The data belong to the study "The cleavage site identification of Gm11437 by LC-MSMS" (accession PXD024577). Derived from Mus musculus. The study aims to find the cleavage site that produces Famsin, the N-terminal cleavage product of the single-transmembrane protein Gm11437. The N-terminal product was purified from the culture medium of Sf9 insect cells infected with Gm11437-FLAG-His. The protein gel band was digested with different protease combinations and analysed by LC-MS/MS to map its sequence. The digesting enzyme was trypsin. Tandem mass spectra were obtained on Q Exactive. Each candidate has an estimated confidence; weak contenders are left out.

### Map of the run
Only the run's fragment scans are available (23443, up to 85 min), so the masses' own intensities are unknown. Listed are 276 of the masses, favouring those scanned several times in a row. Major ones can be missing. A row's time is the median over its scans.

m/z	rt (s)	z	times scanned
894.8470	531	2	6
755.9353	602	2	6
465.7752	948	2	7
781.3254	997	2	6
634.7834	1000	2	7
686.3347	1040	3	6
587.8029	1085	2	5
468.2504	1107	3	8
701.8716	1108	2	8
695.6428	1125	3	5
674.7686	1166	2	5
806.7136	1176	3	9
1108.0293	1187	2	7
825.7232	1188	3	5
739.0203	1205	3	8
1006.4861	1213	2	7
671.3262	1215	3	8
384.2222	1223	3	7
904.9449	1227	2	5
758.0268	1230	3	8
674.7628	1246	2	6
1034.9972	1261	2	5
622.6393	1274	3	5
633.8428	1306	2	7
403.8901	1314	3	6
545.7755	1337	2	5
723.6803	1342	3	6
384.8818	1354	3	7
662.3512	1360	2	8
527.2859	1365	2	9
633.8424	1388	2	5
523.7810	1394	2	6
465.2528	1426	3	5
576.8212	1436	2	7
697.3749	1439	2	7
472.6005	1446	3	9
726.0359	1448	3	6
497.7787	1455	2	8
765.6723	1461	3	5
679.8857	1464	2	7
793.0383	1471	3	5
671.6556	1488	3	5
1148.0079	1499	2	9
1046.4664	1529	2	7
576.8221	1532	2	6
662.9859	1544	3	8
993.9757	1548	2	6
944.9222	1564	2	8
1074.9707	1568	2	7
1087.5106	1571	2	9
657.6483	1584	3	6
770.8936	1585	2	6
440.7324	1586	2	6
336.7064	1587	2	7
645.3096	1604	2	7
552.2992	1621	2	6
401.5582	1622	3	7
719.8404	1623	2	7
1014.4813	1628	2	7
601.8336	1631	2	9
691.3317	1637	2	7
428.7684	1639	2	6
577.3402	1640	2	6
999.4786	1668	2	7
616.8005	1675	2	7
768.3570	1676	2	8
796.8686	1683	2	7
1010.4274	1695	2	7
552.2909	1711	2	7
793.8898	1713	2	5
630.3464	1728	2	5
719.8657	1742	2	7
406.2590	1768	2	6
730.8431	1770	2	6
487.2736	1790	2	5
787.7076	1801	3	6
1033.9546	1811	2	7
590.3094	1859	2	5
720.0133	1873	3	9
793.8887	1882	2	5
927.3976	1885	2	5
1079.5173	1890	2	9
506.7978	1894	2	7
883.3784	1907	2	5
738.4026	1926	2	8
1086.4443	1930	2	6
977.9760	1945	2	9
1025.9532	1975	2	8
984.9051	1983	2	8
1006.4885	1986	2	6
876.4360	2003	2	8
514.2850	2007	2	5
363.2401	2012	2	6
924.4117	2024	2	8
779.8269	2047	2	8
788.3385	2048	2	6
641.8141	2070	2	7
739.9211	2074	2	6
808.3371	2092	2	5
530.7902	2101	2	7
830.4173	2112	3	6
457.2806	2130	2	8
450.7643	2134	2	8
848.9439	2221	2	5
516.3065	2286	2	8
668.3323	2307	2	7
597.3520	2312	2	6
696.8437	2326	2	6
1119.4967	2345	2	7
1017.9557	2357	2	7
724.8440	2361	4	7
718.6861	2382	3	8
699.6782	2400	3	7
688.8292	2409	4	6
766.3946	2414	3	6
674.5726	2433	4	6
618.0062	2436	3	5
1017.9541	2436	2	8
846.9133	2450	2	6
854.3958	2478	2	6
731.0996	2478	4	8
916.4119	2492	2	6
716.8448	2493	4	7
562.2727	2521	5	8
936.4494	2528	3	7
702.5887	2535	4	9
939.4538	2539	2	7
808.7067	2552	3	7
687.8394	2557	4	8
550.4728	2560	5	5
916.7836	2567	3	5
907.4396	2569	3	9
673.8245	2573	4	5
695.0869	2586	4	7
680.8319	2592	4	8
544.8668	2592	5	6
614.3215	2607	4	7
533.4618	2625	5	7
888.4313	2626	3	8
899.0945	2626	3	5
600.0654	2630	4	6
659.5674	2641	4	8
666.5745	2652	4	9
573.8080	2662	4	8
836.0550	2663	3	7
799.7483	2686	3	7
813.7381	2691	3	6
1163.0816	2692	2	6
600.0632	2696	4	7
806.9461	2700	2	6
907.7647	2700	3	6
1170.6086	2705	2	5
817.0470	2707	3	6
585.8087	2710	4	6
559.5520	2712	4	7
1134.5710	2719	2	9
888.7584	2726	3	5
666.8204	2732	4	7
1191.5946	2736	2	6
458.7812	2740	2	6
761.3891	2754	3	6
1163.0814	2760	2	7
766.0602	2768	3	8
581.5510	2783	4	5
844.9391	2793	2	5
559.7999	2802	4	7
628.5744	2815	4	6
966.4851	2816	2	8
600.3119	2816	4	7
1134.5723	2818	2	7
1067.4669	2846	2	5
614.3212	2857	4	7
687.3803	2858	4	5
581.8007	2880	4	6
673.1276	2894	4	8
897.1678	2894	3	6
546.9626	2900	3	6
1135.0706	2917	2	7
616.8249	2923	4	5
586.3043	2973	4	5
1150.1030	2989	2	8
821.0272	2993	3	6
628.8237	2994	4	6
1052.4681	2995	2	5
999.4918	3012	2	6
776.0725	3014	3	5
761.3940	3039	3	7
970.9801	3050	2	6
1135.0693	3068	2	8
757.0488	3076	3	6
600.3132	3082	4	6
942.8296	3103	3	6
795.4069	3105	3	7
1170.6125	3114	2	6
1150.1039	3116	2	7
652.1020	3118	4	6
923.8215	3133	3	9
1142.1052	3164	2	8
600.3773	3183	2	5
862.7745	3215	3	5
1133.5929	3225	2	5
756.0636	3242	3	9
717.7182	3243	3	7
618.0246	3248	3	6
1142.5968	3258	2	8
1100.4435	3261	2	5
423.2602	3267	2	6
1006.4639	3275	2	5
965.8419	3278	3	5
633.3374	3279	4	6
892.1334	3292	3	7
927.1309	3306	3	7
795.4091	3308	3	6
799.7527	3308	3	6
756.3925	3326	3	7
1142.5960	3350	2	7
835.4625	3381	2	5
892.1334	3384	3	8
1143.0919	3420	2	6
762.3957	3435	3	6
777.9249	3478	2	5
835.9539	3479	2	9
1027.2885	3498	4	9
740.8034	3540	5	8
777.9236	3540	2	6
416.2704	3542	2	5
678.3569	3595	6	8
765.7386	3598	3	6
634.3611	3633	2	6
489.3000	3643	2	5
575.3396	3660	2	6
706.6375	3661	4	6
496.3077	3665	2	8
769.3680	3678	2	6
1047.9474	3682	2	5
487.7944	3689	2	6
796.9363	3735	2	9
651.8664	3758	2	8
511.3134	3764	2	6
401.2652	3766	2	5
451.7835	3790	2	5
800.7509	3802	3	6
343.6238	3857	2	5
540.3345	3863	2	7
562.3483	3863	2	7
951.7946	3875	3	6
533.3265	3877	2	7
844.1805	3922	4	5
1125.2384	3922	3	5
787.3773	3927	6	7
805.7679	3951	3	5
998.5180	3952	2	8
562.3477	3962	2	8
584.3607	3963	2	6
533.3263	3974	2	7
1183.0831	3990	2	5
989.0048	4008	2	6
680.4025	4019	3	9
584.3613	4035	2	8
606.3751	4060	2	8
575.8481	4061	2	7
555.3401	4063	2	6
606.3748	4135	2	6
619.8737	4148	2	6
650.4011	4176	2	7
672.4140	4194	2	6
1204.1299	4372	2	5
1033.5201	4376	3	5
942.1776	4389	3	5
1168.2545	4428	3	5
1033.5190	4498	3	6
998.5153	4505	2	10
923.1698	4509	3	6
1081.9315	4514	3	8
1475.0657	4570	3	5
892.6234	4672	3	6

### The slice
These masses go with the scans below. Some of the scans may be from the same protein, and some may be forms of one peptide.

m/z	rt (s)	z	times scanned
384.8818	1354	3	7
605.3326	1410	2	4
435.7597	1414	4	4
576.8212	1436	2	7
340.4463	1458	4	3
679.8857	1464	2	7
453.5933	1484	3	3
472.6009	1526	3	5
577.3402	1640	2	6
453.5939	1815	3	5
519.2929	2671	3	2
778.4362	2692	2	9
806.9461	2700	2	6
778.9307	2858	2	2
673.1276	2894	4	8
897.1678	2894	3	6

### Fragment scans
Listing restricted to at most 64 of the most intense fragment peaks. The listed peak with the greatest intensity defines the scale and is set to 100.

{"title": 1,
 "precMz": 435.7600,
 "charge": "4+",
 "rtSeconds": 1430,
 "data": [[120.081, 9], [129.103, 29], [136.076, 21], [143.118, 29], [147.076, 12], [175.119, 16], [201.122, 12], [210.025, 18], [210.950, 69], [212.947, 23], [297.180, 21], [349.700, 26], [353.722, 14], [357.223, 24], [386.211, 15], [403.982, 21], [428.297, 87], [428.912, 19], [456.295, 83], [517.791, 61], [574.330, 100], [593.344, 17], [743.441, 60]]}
Peak identities: 129.103 is y1-H2O+, 136.076 is imm(Y), 201.122 is int. VT, 297.180 is b5++, 353.722 is b6++, 357.223 is b3+, 428.297 is a4+, 428.912 is y10+++, 456.295 is b4+, 517.791 is y8++, 574.330 is y9++, 593.344 is b5+
Match: RVTVHLVYSERRPK
Confidence: 90%

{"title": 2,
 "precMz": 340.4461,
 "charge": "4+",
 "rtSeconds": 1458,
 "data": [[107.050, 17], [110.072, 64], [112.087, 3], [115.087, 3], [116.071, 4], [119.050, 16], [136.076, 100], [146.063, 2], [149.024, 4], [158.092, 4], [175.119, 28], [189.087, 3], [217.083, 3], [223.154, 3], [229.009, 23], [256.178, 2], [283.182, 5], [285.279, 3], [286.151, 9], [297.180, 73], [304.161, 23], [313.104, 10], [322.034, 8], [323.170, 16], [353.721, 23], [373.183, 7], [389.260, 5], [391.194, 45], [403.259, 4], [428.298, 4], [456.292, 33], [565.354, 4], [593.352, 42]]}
Compared with scan 1, the neutral mass is about 381.26 Da lighter. The peaks in common include scan 1's b4+, b5+, b5++ and b6++.
Peak identities: 110.072 is imm(H), 112.087 is imm(R-NH3), 136.076 is imm(Y), 158.092 is y1-NH3+, 175.119 is y1+, 189.087 is int. SE-CO, 217.083 is int. SE, 256.178 is b2+, 286.151 is y2-H2O+, 297.180 is b5++, 304.161 is y2+, 353.721 is b6++, 373.183 is y3-H2O+, 391.194 is y3+, 403.259 is b7++, 428.298 is a4+, 456.292 is b4+, 565.354 is a5+, 593.352 is b5+
Match: RVTVHLVYSER
Confidence: 99%

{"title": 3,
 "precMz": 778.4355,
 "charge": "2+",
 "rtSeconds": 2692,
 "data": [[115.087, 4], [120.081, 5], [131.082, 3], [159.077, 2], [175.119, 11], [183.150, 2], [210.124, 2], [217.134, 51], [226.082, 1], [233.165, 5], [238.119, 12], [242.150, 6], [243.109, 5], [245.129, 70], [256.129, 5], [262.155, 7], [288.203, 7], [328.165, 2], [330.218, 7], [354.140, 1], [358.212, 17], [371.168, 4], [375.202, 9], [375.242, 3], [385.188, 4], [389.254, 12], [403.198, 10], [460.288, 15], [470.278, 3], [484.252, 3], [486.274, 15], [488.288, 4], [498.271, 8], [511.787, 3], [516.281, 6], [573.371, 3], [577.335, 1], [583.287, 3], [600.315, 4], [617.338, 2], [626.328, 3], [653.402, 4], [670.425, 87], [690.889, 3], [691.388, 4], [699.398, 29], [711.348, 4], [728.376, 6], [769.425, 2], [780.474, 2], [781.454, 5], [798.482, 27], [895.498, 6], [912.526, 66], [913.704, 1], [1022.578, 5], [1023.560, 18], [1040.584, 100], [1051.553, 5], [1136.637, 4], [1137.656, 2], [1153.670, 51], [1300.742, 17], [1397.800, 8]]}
Peak identities: 120.081 is imm(F), 131.082 is a2+, 159.077 is b2+, 175.119 is y1+, 217.134 is int. PF-CO, 238.119 is b3-H2O+, 242.150 is int. IQ, 243.109 is int. QN, 245.129 is int. PF, 256.129 is b3+, 288.203 is y2+, 358.212 is int. PFI, 371.168 is int. QNQ, 375.202 is a4+, 385.188 is b4-H2O+, 389.254 is y3+, 403.198 is b4+, 460.288 is y4+, 484.252 is int. IQNQ, 486.274 is int. PFIQ, 488.288 is a5+, 498.271 is b5-H2O+, 511.787 is y9-H2O++, 516.281 is b5+, 573.371 is y5+, 577.335 is y10++, 600.315 is int. PFIQN, 626.328 is b6-H2O+, 653.402 is y6-NH3+, 670.425 is y6+, 690.889 is y12-NH3++, 691.388 is y12-NH3++ isotope, 699.398 is y12++, 728.376 is int. PFIQNQ, 769.425 is p-H2O++, 780.474 is y7-H2O+, 781.454 is y7-NH3+, 798.482 is y7+, 895.498 is y8-NH3+, 912.526 is y8+, 1022.578 is y9-H2O+, 1023.560 is y9-NH3+, 1040.584 is y9+, 1136.637 is y10-NH3+, 1153.670 is y10+, 1300.742 is y11+, 1397.800 is y12+
Match: GTPFIQNQPIATLR
Confidence: 99%

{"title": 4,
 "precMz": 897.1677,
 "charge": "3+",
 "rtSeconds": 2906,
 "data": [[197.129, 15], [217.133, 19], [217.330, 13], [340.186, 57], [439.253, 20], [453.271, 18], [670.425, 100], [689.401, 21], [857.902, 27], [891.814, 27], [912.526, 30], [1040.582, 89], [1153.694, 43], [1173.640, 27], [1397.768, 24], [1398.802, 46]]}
Relative to scan 3, this peptide measures about 1133.62 Da heavier. The peaks in common include that scan's y6+, y8+ and y9+.
Peak identities: 197.129 is b2+, 340.186 is int. PLE, 439.253 is b4+, 453.271 is int. PLEI, 670.425 is y6+, 689.401 is b6+, 912.526 is y8+, 1040.582 is y9+, 1173.640 is b11-H2O+
Match: VPLEIHTDTKGTPFIQNQPIATLR
Confidence: 90%

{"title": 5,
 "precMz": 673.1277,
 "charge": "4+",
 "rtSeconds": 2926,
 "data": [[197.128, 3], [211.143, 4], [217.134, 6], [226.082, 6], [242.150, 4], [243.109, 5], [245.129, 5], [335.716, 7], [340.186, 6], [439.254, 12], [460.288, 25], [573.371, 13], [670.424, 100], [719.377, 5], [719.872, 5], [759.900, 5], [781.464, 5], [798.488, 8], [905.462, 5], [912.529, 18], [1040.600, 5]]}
The same neutral mass as scan 4, in a different charge state and at about the same time. The peaks in common include scan 4's b2+, b4+, y6+ and y8+.
Peak identities: 197.128 is b2+, 211.143 is int. PL, 217.134 is int. PF-CO, 242.150 is int. IQ, 243.109 is int. QN, 245.129 is int. PF, 335.716 is y6++, 340.186 is int. PLE, 439.254 is b4+, 460.288 is y4+, 573.371 is y5+, 670.424 is y6+, 759.900 is b14-H2O++, 781.464 is y7-NH3+, 798.488 is y7+, 905.462 is b8+, 912.529 is y8+
Match: VPLEIHTDTKGTPFIQNQPIATLR
Confidence: 90%

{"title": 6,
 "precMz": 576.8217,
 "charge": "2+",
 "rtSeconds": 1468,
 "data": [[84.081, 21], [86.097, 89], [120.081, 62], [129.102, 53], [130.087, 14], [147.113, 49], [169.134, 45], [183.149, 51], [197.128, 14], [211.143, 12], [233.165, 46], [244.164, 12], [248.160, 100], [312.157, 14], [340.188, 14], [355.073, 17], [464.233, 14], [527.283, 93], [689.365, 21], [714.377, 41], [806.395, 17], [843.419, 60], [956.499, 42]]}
Peak identities: 84.081 is imm(K-NH3), 86.097 is imm(L/I), 129.102 is y1-H2O+, 130.087 is y1-NH3+, 147.113 is y1+, 169.134 is a2+, 183.149 is int. PL-CO, 197.128 is b2+, 211.143 is int. PL, 248.160 is y2+, 340.188 is int. PLE, 464.233 is y4+, 527.283 is y9++, 714.377 is y6+, 843.419 is y7+, 956.499 is y8+
Match: VPLEIHTDTK
Confidence: 99%

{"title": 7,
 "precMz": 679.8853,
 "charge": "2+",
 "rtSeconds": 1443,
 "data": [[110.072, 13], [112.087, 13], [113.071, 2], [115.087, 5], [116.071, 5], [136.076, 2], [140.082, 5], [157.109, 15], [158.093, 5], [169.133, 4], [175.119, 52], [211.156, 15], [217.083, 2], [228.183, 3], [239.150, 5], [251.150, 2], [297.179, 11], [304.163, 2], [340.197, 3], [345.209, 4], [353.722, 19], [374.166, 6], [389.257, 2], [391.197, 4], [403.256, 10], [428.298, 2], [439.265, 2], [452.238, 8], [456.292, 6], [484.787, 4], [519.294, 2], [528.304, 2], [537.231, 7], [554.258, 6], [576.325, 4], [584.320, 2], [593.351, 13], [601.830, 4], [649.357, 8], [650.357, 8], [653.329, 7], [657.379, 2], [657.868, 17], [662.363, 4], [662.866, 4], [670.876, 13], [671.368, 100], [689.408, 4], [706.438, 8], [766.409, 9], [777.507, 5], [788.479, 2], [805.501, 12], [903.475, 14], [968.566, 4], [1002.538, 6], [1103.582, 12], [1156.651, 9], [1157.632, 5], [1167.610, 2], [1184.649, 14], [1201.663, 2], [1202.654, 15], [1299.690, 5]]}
The same neutral mass as scan 2, at another charge and at about the same time. Shared peaks include that scan's b4+, b5+, b5++, b6++, b7++, y1+, y2+ and y3+.
Peak identities: 110.072 is imm(H), 112.087 is imm(R-NH3), 136.076 is imm(Y), 157.109 is y1-H2O+, 158.093 is y1-NH3+, 175.119 is y1+, 217.083 is int. SE, 228.183 is a2+, 239.150 is b2-NH3+, 251.150 is int. HL, 297.179 is b5++, 304.163 is y2+, 340.197 is b3-NH3+, 345.209 is b6-NH3++, 353.722 is b6++, 374.166 is y3-NH3+, 391.197 is y3+, 403.256 is b7++, 428.298 is a4+, 439.265 is b4-NH3+, 452.238 is y7++, 456.292 is b4+, 484.787 is b8++, 519.294 is b9-H2O++, 528.304 is b9++, 537.231 is y4-NH3+, 554.258 is y4+, 576.325 is b5-NH3+, 593.351 is b5+, 601.830 is y10++, 653.329 is y5+, 670.876 is p-H2O++, 671.368 is p-NH3++, 689.408 is b6-NH3+, 706.438 is b6+, 766.409 is y6+, 777.507 is a7+, 788.479 is b7-NH3+, 805.501 is b7+, 903.475 is y7+, 968.566 is b8+, 1002.538 is y8+, 1103.582 is y9+, 1156.651 is a10+, 1167.610 is b10-NH3+, 1184.649 is b10+, 1202.654 is y10+
Match: RVTVHLVYSER
Confidence: 99%

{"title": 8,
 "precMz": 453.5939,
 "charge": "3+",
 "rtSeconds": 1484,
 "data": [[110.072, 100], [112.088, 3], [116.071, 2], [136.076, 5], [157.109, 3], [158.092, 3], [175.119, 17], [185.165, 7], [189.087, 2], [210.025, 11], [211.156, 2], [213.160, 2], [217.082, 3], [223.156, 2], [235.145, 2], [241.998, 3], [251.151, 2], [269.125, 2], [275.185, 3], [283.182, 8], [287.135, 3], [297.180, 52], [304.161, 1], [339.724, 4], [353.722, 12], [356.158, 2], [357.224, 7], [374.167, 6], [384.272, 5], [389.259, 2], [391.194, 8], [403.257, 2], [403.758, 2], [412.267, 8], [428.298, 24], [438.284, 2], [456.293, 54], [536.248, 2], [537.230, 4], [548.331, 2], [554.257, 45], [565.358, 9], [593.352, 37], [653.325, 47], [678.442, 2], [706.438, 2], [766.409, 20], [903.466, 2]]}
Same neutral mass as scan 7, at another charge. The peaks in common include that scan's b7++, y1+, y2+, y3+, y4+, y5+, y6+ and y7+.
Peak identities: 110.072 is imm(H), 112.088 is imm(R-NH3), 136.076 is imm(Y), 157.109 is y1-H2O+, 158.092 is y1-NH3+, 175.119 is y1+, 185.165 is int. LV-CO, 189.087 is int. SE-CO, 213.160 is int. LV, 217.082 is int. SE, 223.156 is int. HL-CO, 251.151 is int. HL, 287.135 is y2-NH3+, 297.180 is b5++, 304.161 is y2+, 353.722 is b6++, 357.224 is b3+, 374.167 is y3-NH3+, 391.194 is y3+, 403.257 is b7++, 428.298 is a4+, 438.284 is b4-H2O+, 456.293 is b4+, 536.248 is y4-H2O+, 537.230 is y4-NH3+, 554.257 is y4+, 565.358 is a5+, 593.352 is b5+, 653.325 is y5+, 678.442 is a6+, 706.438 is b6+, 766.409 is y6+, 903.466 is y7+
Match: RVTVHLVYSER
Confidence: 99%

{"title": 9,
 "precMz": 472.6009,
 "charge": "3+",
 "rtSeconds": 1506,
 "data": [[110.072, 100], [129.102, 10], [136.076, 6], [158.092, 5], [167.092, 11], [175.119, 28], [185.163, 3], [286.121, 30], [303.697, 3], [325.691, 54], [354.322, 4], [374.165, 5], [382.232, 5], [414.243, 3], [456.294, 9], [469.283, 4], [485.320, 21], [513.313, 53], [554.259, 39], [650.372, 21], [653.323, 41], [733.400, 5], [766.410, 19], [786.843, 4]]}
Against scan 8, the neutral mass is about 57.02 Da heavier. The peaks in common include that scan's y1+, y4+, y5+ and y6+. Shifted by that mass, divided by the ion's charge: that scan's b3+ to 414.243, b4+ to 513.313, b5+ to 650.372, b5++ to 325.691, b6++ to 382.232.
Peak identities: 110.072 is imm(H), 136.076 is imm(Y), 158.092 is y1-NH3+, 175.119 is y1+, 325.691 is b5++, 374.165 is y3-NH3+, 382.232 is b6++, 414.243 is b3+, 485.320 is a4+, 513.313 is b4+, 554.259 is y4+, 650.372 is b5+, 653.323 is y5+, 766.410 is y6+
Match: (+57.02)-RVTVHLVYSER
Confidence: 60%
Alternatives: other, 40%

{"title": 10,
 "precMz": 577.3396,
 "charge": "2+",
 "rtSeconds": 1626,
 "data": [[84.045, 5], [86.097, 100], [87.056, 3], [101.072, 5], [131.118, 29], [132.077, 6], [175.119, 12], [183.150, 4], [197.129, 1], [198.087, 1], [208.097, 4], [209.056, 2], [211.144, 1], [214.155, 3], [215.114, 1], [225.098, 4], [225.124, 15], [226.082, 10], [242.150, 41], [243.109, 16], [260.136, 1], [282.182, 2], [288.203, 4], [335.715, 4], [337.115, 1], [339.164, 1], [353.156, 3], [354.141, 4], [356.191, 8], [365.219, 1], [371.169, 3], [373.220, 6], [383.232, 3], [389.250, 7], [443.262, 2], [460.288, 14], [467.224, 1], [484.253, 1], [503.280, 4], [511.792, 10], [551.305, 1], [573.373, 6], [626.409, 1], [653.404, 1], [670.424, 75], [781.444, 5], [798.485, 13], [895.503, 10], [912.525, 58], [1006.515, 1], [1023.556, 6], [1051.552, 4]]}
Relative to scan 3, this peptide measures about 402.19 Da lighter. Recurring here: scan 3's y1+, y2+, y3+, y4+, y5+, y6+, y7+ and y8+.
Peak identities: 84.045 is imm(Q-NH3), 86.097 is imm(L/I), 87.056 is imm(N), 101.072 is imm(Q), 175.119 is y1+, 183.150 is int. PI-CO, 211.144 is int. PI, 214.155 is a2+, 215.114 is int. QN-CO, 225.124 is b2-NH3+, 242.150 is b2+, 243.109 is int. QN, 282.182 is int. PIA, 288.203 is y2+, 335.715 is y6++, 339.164 is b3-NH3+, 356.191 is b3+, 371.169 is int. QNQ, 383.232 is int. PIAT, 389.250 is y3+, 443.262 is y4-NH3+, 460.288 is y4+, 467.224 is b4-NH3+, 484.253 is b4+, 511.792 is y9-H2O++, 573.373 is y5+, 653.404 is y6-NH3+, 670.424 is y6+, 798.485 is y7+, 895.503 is y8-NH3+, 912.525 is y8+, 1023.556 is y9-NH3+
Match: IQNQPIATLR
Confidence: 99%

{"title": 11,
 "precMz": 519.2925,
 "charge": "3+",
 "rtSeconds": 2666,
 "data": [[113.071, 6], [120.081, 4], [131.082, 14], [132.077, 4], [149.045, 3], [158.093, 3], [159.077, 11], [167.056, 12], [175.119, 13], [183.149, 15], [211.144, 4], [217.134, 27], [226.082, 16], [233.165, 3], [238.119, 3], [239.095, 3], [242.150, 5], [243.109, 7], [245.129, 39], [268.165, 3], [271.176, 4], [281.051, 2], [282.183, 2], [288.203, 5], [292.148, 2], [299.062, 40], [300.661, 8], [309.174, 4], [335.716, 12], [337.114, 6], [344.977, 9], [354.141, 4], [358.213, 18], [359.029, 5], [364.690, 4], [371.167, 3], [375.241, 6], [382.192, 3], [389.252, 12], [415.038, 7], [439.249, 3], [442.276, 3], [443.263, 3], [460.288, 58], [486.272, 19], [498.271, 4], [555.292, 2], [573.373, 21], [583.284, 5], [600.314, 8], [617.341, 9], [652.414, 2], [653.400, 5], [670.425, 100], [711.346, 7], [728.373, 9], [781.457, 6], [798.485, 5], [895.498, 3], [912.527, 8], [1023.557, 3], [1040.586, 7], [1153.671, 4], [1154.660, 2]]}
Same neutral mass as scan 3, at another charge and at about the same time. Recurring here: that scan's y3+, y4+, y5+, y6+, y7+, y8+, y9+ and y10+.
Peak identities: 120.081 is imm(F), 131.082 is a2+, 158.093 is y1-NH3+, 159.077 is b2+, 175.119 is y1+, 183.149 is int. PI-CO, 211.144 is int. PI, 217.134 is int. PF-CO, 238.119 is b3-H2O+, 242.150 is int. IQ, 243.109 is int. QN, 245.129 is int. PF, 271.176 is y2-NH3+, 282.183 is int. PIA, 288.203 is y2+, 335.716 is y6++, 358.213 is int. PFI, 371.167 is int. QNQ, 389.252 is y3+, 442.276 is y4-H2O+, 443.263 is y4-NH3+, 460.288 is y4+, 486.272 is int. PFIQ, 498.271 is b5-H2O+, 573.373 is y5+, 600.314 is int. PFIQN, 652.414 is y6-H2O+, 653.400 is y6-NH3+, 670.425 is y6+, 728.373 is int. PFIQNQ, 781.457 is y7-NH3+, 798.485 is y7+, 895.498 is y8-NH3+, 912.527 is y8+, 1023.557 is y9-NH3+, 1040.586 is y9+, 1153.671 is y10+
Match: GTPFIQNQPIATLR
Confidence: 99%

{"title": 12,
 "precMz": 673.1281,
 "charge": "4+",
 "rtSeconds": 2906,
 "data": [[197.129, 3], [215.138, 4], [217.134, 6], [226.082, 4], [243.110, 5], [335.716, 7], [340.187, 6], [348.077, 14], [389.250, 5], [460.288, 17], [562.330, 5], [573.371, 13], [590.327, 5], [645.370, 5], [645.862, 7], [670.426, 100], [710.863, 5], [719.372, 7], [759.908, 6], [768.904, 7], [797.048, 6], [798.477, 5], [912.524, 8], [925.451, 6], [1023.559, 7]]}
The same precursor as scan 5 and at about the same time. The peaks in common include scan 5's b2+, y4+, y5+, y6+, y6++, y7+ and y8+.
Peak identities: 197.129 is b2+, 215.138 is int. TL, 243.110 is int. QN, 335.716 is y6++, 340.187 is int. PLE, 389.250 is y3+, 460.288 is y4+, 573.371 is y5+, 590.327 is int. PLEIH, 670.426 is y6+, 759.908 is b14-H2O++, 768.904 is b14++, 798.477 is y7+, 912.524 is y8+, 1023.559 is y9-NH3+
Match: VPLEIHTDTKGTPFIQNQPIATLR
Confidence: 90%

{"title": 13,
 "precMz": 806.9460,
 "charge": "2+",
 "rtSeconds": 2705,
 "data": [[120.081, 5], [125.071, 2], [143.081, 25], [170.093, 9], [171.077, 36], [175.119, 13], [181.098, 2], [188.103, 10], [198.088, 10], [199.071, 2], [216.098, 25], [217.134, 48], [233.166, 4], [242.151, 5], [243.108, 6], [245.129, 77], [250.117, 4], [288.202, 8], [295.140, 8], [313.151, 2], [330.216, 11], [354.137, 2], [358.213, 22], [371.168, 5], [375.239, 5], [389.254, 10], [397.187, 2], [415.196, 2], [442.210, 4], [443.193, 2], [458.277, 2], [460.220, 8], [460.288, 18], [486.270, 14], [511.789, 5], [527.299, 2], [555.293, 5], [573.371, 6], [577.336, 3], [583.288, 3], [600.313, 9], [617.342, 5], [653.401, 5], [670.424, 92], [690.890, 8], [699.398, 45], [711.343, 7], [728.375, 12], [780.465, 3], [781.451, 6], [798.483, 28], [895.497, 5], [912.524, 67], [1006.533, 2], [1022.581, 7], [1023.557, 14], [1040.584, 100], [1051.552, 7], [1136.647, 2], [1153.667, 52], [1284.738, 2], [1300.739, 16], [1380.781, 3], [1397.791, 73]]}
Relative to scan 3, this peptide measures about 57.02 Da heavier. The peaks in common include that scan's y7+, y8+, y9+, y10+, y10++, y11+, y12+ and y12++. Moved by the same mass: that scan's b2+ to 216.098, b3+ to 313.151, b4+ to 460.220.
Peak identities: 120.081 is imm(F), 175.119 is y1+, 188.103 is a2+, 198.088 is b2-H2O+, 216.098 is b2+, 217.134 is int. PF-CO, 242.151 is int. IQ, 243.108 is int. QN, 245.129 is int. PF, 288.202 is y2+, 295.140 is b3-H2O+, 313.151 is b3+, 358.213 is int. PFI, 371.168 is int. QNQ, 389.254 is y3+, 442.210 is b4-H2O+, 460.220 is b4+, 460.288 is y4+, 486.270 is int. PFIQ, 511.789 is y9-H2O++, 555.293 is b5-H2O+, 573.371 is y5+, 577.336 is y10++, 600.313 is int. PFIQN, 653.401 is y6-NH3+, 670.424 is y6+, 690.890 is y12-NH3++, 699.398 is y12++, 728.375 is int. PFIQNQ, 780.465 is y7-H2O+, 781.451 is y7-NH3+, 798.483 is y7+, 895.497 is y8-NH3+, 912.524 is y8+, 1022.581 is y9-H2O+, 1023.557 is y9-NH3+, 1040.584 is y9+, 1136.647 is y10-NH3+, 1153.667 is y10+, 1300.739 is y11+, 1397.791 is y12+
Match: (+57.02)-GTPFIQNQPIATLR
Confidence: 50%
Alternatives: other, 50%

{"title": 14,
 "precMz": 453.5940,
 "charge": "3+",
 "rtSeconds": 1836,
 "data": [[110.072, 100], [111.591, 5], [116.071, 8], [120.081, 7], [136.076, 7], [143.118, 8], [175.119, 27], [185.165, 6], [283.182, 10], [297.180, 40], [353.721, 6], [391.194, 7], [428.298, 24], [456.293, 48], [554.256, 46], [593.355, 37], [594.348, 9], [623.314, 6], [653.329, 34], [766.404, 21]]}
Same precursor as scan 8, but 6 min later. Shared peaks include that scan's b5+, b5++, b6++, y1+, y3+, y4+, y5+ and y6+.
Peak identities: 110.072 is imm(H), 120.081 is b2-NH3++, 136.076 is imm(Y), 175.119 is y1+, 297.180 is b5++, 353.721 is b6++, 391.194 is y3+, 428.298 is a4+, 456.293 is b4+, 554.256 is y4+, 593.355 is b5+, 653.329 is y5+, 766.404 is y6+
Match: RVTVHLVYSER
Confidence: 99%

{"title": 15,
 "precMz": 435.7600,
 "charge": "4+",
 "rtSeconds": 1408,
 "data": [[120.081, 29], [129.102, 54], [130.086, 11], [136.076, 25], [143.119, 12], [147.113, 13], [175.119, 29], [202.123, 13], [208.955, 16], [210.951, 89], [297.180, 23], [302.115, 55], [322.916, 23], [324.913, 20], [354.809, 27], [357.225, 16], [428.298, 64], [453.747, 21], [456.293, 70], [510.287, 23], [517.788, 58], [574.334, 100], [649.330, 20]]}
Same precursor as scan 1 and at about the same time. Shared peaks include that scan's b3+, b4+, b5++, y8++ and y9++.
Peak identities: 120.081 is b2-NH3++, 129.102 is y1-H2O+, 130.086 is y1-NH3+, 136.076 is imm(Y), 147.113 is y1+, 297.180 is b5++, 357.225 is b3+, 428.298 is a4+, 456.293 is b4+, 517.788 is y8++, 574.334 is y9++
Match: RVTVHLVYSERRPK
Confidence: 90%

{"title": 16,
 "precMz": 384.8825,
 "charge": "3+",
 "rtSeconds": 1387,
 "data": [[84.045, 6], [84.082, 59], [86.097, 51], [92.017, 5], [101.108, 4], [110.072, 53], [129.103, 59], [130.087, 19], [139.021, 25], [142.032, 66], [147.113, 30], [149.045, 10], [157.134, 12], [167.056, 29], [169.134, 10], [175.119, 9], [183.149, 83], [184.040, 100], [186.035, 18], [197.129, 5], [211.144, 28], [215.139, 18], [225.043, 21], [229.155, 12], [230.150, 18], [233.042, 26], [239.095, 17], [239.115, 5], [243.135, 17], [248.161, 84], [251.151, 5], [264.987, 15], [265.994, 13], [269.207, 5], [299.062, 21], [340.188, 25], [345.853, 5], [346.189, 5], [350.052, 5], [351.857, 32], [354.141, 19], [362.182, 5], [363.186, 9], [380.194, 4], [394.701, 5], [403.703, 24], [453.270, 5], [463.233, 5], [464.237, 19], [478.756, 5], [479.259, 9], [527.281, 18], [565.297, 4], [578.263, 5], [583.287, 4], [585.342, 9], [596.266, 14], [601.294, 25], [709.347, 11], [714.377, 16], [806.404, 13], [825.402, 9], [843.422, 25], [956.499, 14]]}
Same neutral mass as scan 6, at another charge. Shared peaks include scan 6's b2+, y1+, y2+, y4+, y6+, y7+, y8+ and y9++.
Peak identities: 84.045 is imm(E-H2O), 84.082 is imm(K-NH3), 86.097 is imm(L/I), 101.108 is imm(K), 110.072 is imm(H), 129.103 is y1-H2O+, 130.087 is y1-NH3+, 147.113 is y1+, 169.134 is a2+, 197.129 is b2+, 230.150 is y2-H2O+, 248.161 is y2+, 340.188 is int. PLE, 351.857 is y9+++, 354.141 is int. HTD, 362.182 is int. EIH-H2O, 363.186 is y3+, 380.194 is int. EIH, 453.270 is int. PLEI, 464.237 is y4+, 478.756 is y8++, 527.281 is y9++, 583.287 is y5-H2O+, 601.294 is y5+, 714.377 is y6+, 825.402 is y7-H2O+, 843.422 is y7+, 956.499 is y8+
Match: VPLEIHTDTK
Confidence: 99%

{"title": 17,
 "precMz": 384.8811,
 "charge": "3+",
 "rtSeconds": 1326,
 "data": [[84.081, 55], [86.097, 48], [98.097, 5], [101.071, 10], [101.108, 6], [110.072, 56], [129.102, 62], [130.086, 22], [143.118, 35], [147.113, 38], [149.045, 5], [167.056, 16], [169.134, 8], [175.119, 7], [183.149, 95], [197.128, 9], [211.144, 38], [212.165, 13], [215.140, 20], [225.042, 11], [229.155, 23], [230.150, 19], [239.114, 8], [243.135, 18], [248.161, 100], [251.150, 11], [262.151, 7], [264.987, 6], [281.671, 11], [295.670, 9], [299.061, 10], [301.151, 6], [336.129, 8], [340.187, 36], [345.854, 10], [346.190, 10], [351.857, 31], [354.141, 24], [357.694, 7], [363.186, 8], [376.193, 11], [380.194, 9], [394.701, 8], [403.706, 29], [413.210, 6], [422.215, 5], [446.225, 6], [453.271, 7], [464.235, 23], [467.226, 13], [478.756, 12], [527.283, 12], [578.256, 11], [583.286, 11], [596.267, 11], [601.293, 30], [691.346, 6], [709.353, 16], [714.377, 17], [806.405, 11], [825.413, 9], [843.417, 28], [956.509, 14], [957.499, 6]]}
The same precursor as scan 16. Recurring here: scan 16's y4+, y5+, y6+, y7+, y8+, y8++, y9++ and y9+++.
Peak identities: 84.081 is imm(K-NH3), 86.097 is imm(L/I), 101.108 is imm(K), 110.072 is imm(H), 129.102 is y1-H2O+, 130.086 is y1-NH3+, 147.113 is y1+, 169.134 is a2+, 183.149 is int. PL-CO, 197.128 is b2+, 211.144 is int. PL, 215.140 is int. LE-CO, 230.150 is y2-H2O+, 239.114 is int. HT, 243.135 is int. LE, 248.161 is y2+, 251.150 is int. IH, 301.151 is y5++, 336.129 is int. HTD-H2O, 340.187 is int. PLE, 351.857 is y9+++, 354.141 is int. HTD, 357.694 is y6++, 363.186 is y3+, 380.194 is int. EIH, 413.210 is y7-H2O++, 422.215 is y7++, 446.225 is y4-H2O+, 453.271 is int. PLEI, 464.235 is y4+, 467.226 is int. IHTD, 478.756 is y8++, 527.283 is y9++, 583.286 is y5-H2O+, 601.293 is y5+, 714.377 is y6+, 825.413 is y7-H2O+, 843.417 is y7+, 956.509 is y8+
Match: VPLEIHTDTK
Confidence: 99%

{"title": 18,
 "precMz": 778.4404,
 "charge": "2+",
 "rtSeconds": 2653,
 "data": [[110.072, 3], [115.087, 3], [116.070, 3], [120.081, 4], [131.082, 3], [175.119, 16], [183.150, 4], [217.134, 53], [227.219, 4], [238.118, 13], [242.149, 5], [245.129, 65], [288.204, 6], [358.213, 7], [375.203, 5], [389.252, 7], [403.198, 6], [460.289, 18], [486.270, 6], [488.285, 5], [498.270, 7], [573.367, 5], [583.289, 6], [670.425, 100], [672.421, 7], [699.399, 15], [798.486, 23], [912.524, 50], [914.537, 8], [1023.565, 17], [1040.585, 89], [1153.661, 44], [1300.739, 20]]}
The same precursor as scan 3. Recurring here: scan 3's y5+, y6+, y7+, y8+, y9+, y10+, y11+ and y12++.
Peak identities: 120.081 is imm(F), 131.082 is a2+, 175.119 is y1+, 217.134 is int. PF-CO, 238.118 is b3-H2O+, 242.149 is int. IQ, 245.129 is int. PF, 288.204 is y2+, 358.213 is int. PFI, 375.203 is a4+, 389.252 is y3+, 403.198 is b4+, 460.289 is y4+, 486.270 is int. PFIQ, 498.270 is b5-H2O+, 573.367 is y5+, 670.425 is y6+, 699.399 is y12++, 798.486 is y7+, 912.524 is y8+, 1023.565 is y9-NH3+, 1040.585 is y9+, 1153.661 is y10+, 1300.739 is y11+
Match: GTPFIQNQPIATLR
Confidence: 99%

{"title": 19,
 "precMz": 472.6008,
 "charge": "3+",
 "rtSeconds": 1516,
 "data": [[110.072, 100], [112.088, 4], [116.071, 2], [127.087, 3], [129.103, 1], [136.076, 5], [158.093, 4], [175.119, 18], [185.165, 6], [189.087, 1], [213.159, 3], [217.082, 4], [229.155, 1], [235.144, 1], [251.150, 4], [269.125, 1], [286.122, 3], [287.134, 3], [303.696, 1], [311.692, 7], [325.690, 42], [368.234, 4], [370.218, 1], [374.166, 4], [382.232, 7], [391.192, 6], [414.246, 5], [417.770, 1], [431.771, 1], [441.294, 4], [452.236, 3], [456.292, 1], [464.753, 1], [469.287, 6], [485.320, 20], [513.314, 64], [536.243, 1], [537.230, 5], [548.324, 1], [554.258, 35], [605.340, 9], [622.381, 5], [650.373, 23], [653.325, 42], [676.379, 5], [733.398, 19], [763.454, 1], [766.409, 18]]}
Compared with scan 14, this peptide measures about 57.02 Da heavier. The peaks in common include that scan's y1+, y3+, y4+, y5+ and y6+. Shifted by that mass, divided by the ion's charge: scan 14's b4+ to 513.314, b5+ to 650.373, b5++ to 325.690, b6++ to 382.232.
Peak identities: 110.072 is imm(H), 112.088 is imm(R-NH3), 136.076 is imm(Y), 158.093 is y1-NH3+, 175.119 is y1+, 185.165 is int. LV-CO, 189.087 is int. SE-CO, 213.159 is int. LV, 217.082 is int. SE, 251.150 is int. HL, 287.134 is y2-NH3+, 325.690 is b5++, 374.166 is y3-NH3+, 382.232 is b6++, 391.192 is y3+, 414.246 is b3+, 431.771 is b7++, 452.236 is y7++, 485.320 is a4+, 513.314 is b4+, 536.243 is y4-H2O+, 537.230 is y4-NH3+, 554.258 is y4+, 622.381 is a5+, 650.373 is b5+, 653.325 is y5+, 763.454 is b6+, 766.409 is y6+
Match: (+57.02)-RVTVHLVYSER
Confidence: 60%
Alternatives: other, 40%

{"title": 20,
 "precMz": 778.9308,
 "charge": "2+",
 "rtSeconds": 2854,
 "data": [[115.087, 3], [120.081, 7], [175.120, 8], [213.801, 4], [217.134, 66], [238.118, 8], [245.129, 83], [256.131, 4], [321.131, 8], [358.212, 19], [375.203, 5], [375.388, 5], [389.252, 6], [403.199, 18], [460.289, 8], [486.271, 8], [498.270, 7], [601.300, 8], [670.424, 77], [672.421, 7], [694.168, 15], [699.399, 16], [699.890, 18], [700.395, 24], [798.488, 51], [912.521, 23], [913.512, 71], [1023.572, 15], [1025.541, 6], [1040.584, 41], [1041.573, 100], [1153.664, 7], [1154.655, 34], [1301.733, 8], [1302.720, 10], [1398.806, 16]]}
Against scan 18, the neutral mass is about 0.98 Da heavier. Recurring here: that scan's b4+, y1+, y3+, y4+, y6+ and y7+. Moved by the same mass, divided by the ion's charge: scan 18's y8+ to 913.512, y9+ to 1041.573, y10+ to 1154.655, y11+ to 1301.733, y12++ to 699.890.
Peak identities: 120.081 is imm(F), 175.120 is y1+, 217.134 is int. PF-CO, 238.118 is b3-H2O+, 245.129 is int. PF, 256.131 is b3+, 358.212 is int. PFI, 375.203 is a4+, 389.252 is y3+, 403.199 is b4+, 460.289 is y4+, 486.271 is int. PFIQ, 498.270 is b5-H2O+, 601.300 is int. PFIQN(+0.98), 670.424 is y6+, 699.890 is y12++, 700.395 is y12++ isotope, 798.488 is y7+, 913.512 is y8+, 1041.573 is y9+, 1154.655 is y10+, 1301.733 is y11+
Match: GTPFIQN(+0.98)QPIATLR
Confidence: 90%
Alternatives: GTPFIQ(+0.98)NQPIATLR, 10%

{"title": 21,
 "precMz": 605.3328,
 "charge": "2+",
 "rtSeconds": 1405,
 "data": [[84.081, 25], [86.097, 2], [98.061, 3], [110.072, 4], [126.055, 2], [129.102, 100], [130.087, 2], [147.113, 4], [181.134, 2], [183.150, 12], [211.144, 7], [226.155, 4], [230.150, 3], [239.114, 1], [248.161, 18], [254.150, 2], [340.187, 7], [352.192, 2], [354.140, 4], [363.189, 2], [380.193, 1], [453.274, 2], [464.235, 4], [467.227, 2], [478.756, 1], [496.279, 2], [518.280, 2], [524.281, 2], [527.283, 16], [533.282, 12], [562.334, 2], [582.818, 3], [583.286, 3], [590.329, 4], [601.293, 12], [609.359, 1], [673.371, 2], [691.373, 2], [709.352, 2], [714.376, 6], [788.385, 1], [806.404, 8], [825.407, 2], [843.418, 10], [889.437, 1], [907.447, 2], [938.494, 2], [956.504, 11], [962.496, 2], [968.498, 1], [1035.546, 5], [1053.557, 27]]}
Against scan 6, this peptide measures about 57.02 Da heavier. Shared peaks include that scan's y1+, y2+, y4+, y6+, y7+, y8+ and y9++. Shifted by that mass: that scan's b2+ to 254.150.
Peak identities: 84.081 is imm(K-NH3), 86.097 is imm(L/I), 110.072 is imm(H), 129.102 is a1+, 130.087 is y1-NH3+, 147.113 is y1+, 183.150 is int. PL-CO, 211.144 is int. PL, 226.155 is a2+, 230.150 is y2-H2O+, 239.114 is int. HT, 248.161 is y2+, 254.150 is b2+, 340.187 is int. PLE, 354.140 is int. HTD, 363.189 is y3+, 380.193 is int. EIH, 453.274 is int. PLEI, 464.235 is y4+, 467.227 is int. IHTD, 478.756 is y8++, 496.279 is b4+, 518.280 is y9-H2O++, 527.283 is y9++, 583.286 is y5-H2O+, 590.329 is int. PLEIH, 601.293 is y5+, 609.359 is b5+, 691.373 is int. PLEIHT, 714.376 is y6+, 825.407 is y7-H2O+, 843.418 is y7+, 938.494 is y8-H2O+, 956.504 is y8+, 962.496 is b8+, 1035.546 is y9-H2O+, 1053.557 is y9+
Match: (+57.02)-VPLEIHTDTK
Confidence: 90%

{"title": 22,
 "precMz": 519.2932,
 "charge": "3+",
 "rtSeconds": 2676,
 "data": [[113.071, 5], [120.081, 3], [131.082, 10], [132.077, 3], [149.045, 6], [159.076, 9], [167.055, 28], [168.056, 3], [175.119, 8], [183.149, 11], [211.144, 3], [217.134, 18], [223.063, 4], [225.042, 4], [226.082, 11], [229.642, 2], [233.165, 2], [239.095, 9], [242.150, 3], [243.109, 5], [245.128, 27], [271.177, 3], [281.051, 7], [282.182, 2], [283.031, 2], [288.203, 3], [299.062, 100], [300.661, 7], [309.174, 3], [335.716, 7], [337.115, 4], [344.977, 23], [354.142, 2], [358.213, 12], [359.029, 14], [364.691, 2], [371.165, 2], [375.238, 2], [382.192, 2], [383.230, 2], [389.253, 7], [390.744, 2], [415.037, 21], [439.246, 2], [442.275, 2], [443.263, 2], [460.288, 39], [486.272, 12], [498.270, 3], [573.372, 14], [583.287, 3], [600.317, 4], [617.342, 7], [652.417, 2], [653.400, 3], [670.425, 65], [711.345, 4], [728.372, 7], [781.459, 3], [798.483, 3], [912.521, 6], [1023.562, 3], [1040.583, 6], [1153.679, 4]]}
Same neutral mass as scan 3, at another charge and at about the same time. Recurring here: that scan's y3+, y4+, y5+, y6+, y7+, y8+, y9+ and y10+.
Peak identities: 120.081 is imm(F), 131.082 is a2+, 159.076 is b2+, 175.119 is y1+, 271.177 is y2-NH3+, 282.182 is int. PIA, 288.203 is y2+, 335.716 is y6++, 358.213 is int. PFI, 371.165 is int. QNQ, 383.230 is int. PIAT, 389.253 is y3+, 390.744 is y7-H2O++, 442.275 is y4-H2O+, 443.263 is y4-NH3+, 460.288 is y4+, 486.272 is int. PFIQ, 498.270 is b5-H2O+, 573.372 is y5+, 600.317 is int. PFIQN, 652.417 is y6-H2O+, 653.400 is y6-NH3+, 670.425 is y6+, 728.372 is int. PFIQNQ, 781.459 is y7-NH3+, 798.483 is y7+, 912.521 is y8+, 1023.562 is y9-NH3+, 1040.583 is y9+, 1153.679 is y10+
Match: GTPFIQNQPIATLR
Confidence: 99%

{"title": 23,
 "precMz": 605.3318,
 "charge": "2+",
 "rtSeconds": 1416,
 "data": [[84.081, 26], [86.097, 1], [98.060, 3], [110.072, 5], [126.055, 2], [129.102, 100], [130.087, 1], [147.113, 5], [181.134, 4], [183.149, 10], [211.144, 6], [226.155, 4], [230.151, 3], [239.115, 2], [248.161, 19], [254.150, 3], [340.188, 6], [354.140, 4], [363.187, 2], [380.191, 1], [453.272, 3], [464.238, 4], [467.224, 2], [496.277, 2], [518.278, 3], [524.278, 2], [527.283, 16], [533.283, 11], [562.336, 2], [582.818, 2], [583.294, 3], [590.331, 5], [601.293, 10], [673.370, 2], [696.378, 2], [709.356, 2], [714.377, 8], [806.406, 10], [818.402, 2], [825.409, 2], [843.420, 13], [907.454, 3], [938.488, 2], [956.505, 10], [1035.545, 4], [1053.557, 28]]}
Same precursor as scan 21 and at about the same time. Recurring here: scan 21's y3+, y4+, y5+, y6+, y7+, y8+, y9+ and y9++.
Peak identities: 84.081 is imm(K-NH3), 86.097 is imm(L/I), 110.072 is imm(H), 129.102 is a1+, 130.087 is y1-NH3+, 147.113 is y1+, 183.149 is int. PL-CO, 211.144 is int. PL, 226.155 is a2+, 230.151 is y2-H2O+, 239.115 is int. HT, 248.161 is y2+, 254.150 is b2+, 340.188 is int. PLE, 354.140 is int. HTD, 363.187 is y3+, 380.191 is int. EIH, 453.272 is int. PLEI, 464.238 is y4+, 467.224 is int. IHTD, 496.277 is b4+, 518.278 is y9-H2O++, 527.283 is y9++, 590.331 is int. PLEIH, 601.293 is y5+, 714.377 is y6+, 825.409 is y7-H2O+, 843.420 is y7+, 938.488 is y8-H2O+, 956.505 is y8+, 1035.545 is y9-H2O+, 1053.557 is y9+
Match: (+57.02)-VPLEIHTDTK
Confidence: 90%

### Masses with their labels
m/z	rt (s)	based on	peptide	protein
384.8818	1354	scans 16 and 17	VPLEIHTDTK	Gm11437
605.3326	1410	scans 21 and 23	(+57.02)-VPLEIHTDTK	Gm11437
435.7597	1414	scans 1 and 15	RVTVHLVYSERRPK	Gm11437
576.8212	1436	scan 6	VPLEIHTDTK	Gm11437
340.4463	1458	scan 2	RVTVHLVYSER	Gm11437
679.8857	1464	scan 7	RVTVHLVYSER	Gm11437
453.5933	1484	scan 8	RVTVHLVYSER	Gm11437
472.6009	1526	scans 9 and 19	(+57.02)-RVTVHLVYSER (uncertain)	Gm11437, if the peptide is right
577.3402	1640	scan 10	IQNQPIATLR	Gm11437
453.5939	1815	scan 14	RVTVHLVYSER	Gm11437
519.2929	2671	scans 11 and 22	GTPFIQNQPIATLR	Gm11437
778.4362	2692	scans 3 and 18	GTPFIQNQPIATLR	Gm11437
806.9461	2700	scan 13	(+57.02)-GTPFIQNQPIATLR (uncertain)	Gm11437, if the peptide is right
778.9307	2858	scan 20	GTPFIQN(+0.98)QPIATLR (site uncertain)	Gm11437
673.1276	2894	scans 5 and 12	VPLEIHTDTKGTPFIQNQPIATLR	Gm11437
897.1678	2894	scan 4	VPLEIHTDTKGTPFIQNQPIATLR	Gm11437

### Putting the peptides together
- Scans 1, 2, 3, 4, 5, 6, 7, 8, 10, 11, 12, 14, 15, 16, 17, 18, 20, 21, 22 and 23: 6 peptides of Uncharacterized protein C17orf78 homolog (Gm11437, Q5QR91). These scans cover residues 49-72 and 79-92 of its 290 residues. Scans 9, 13 and 19 may belong here too.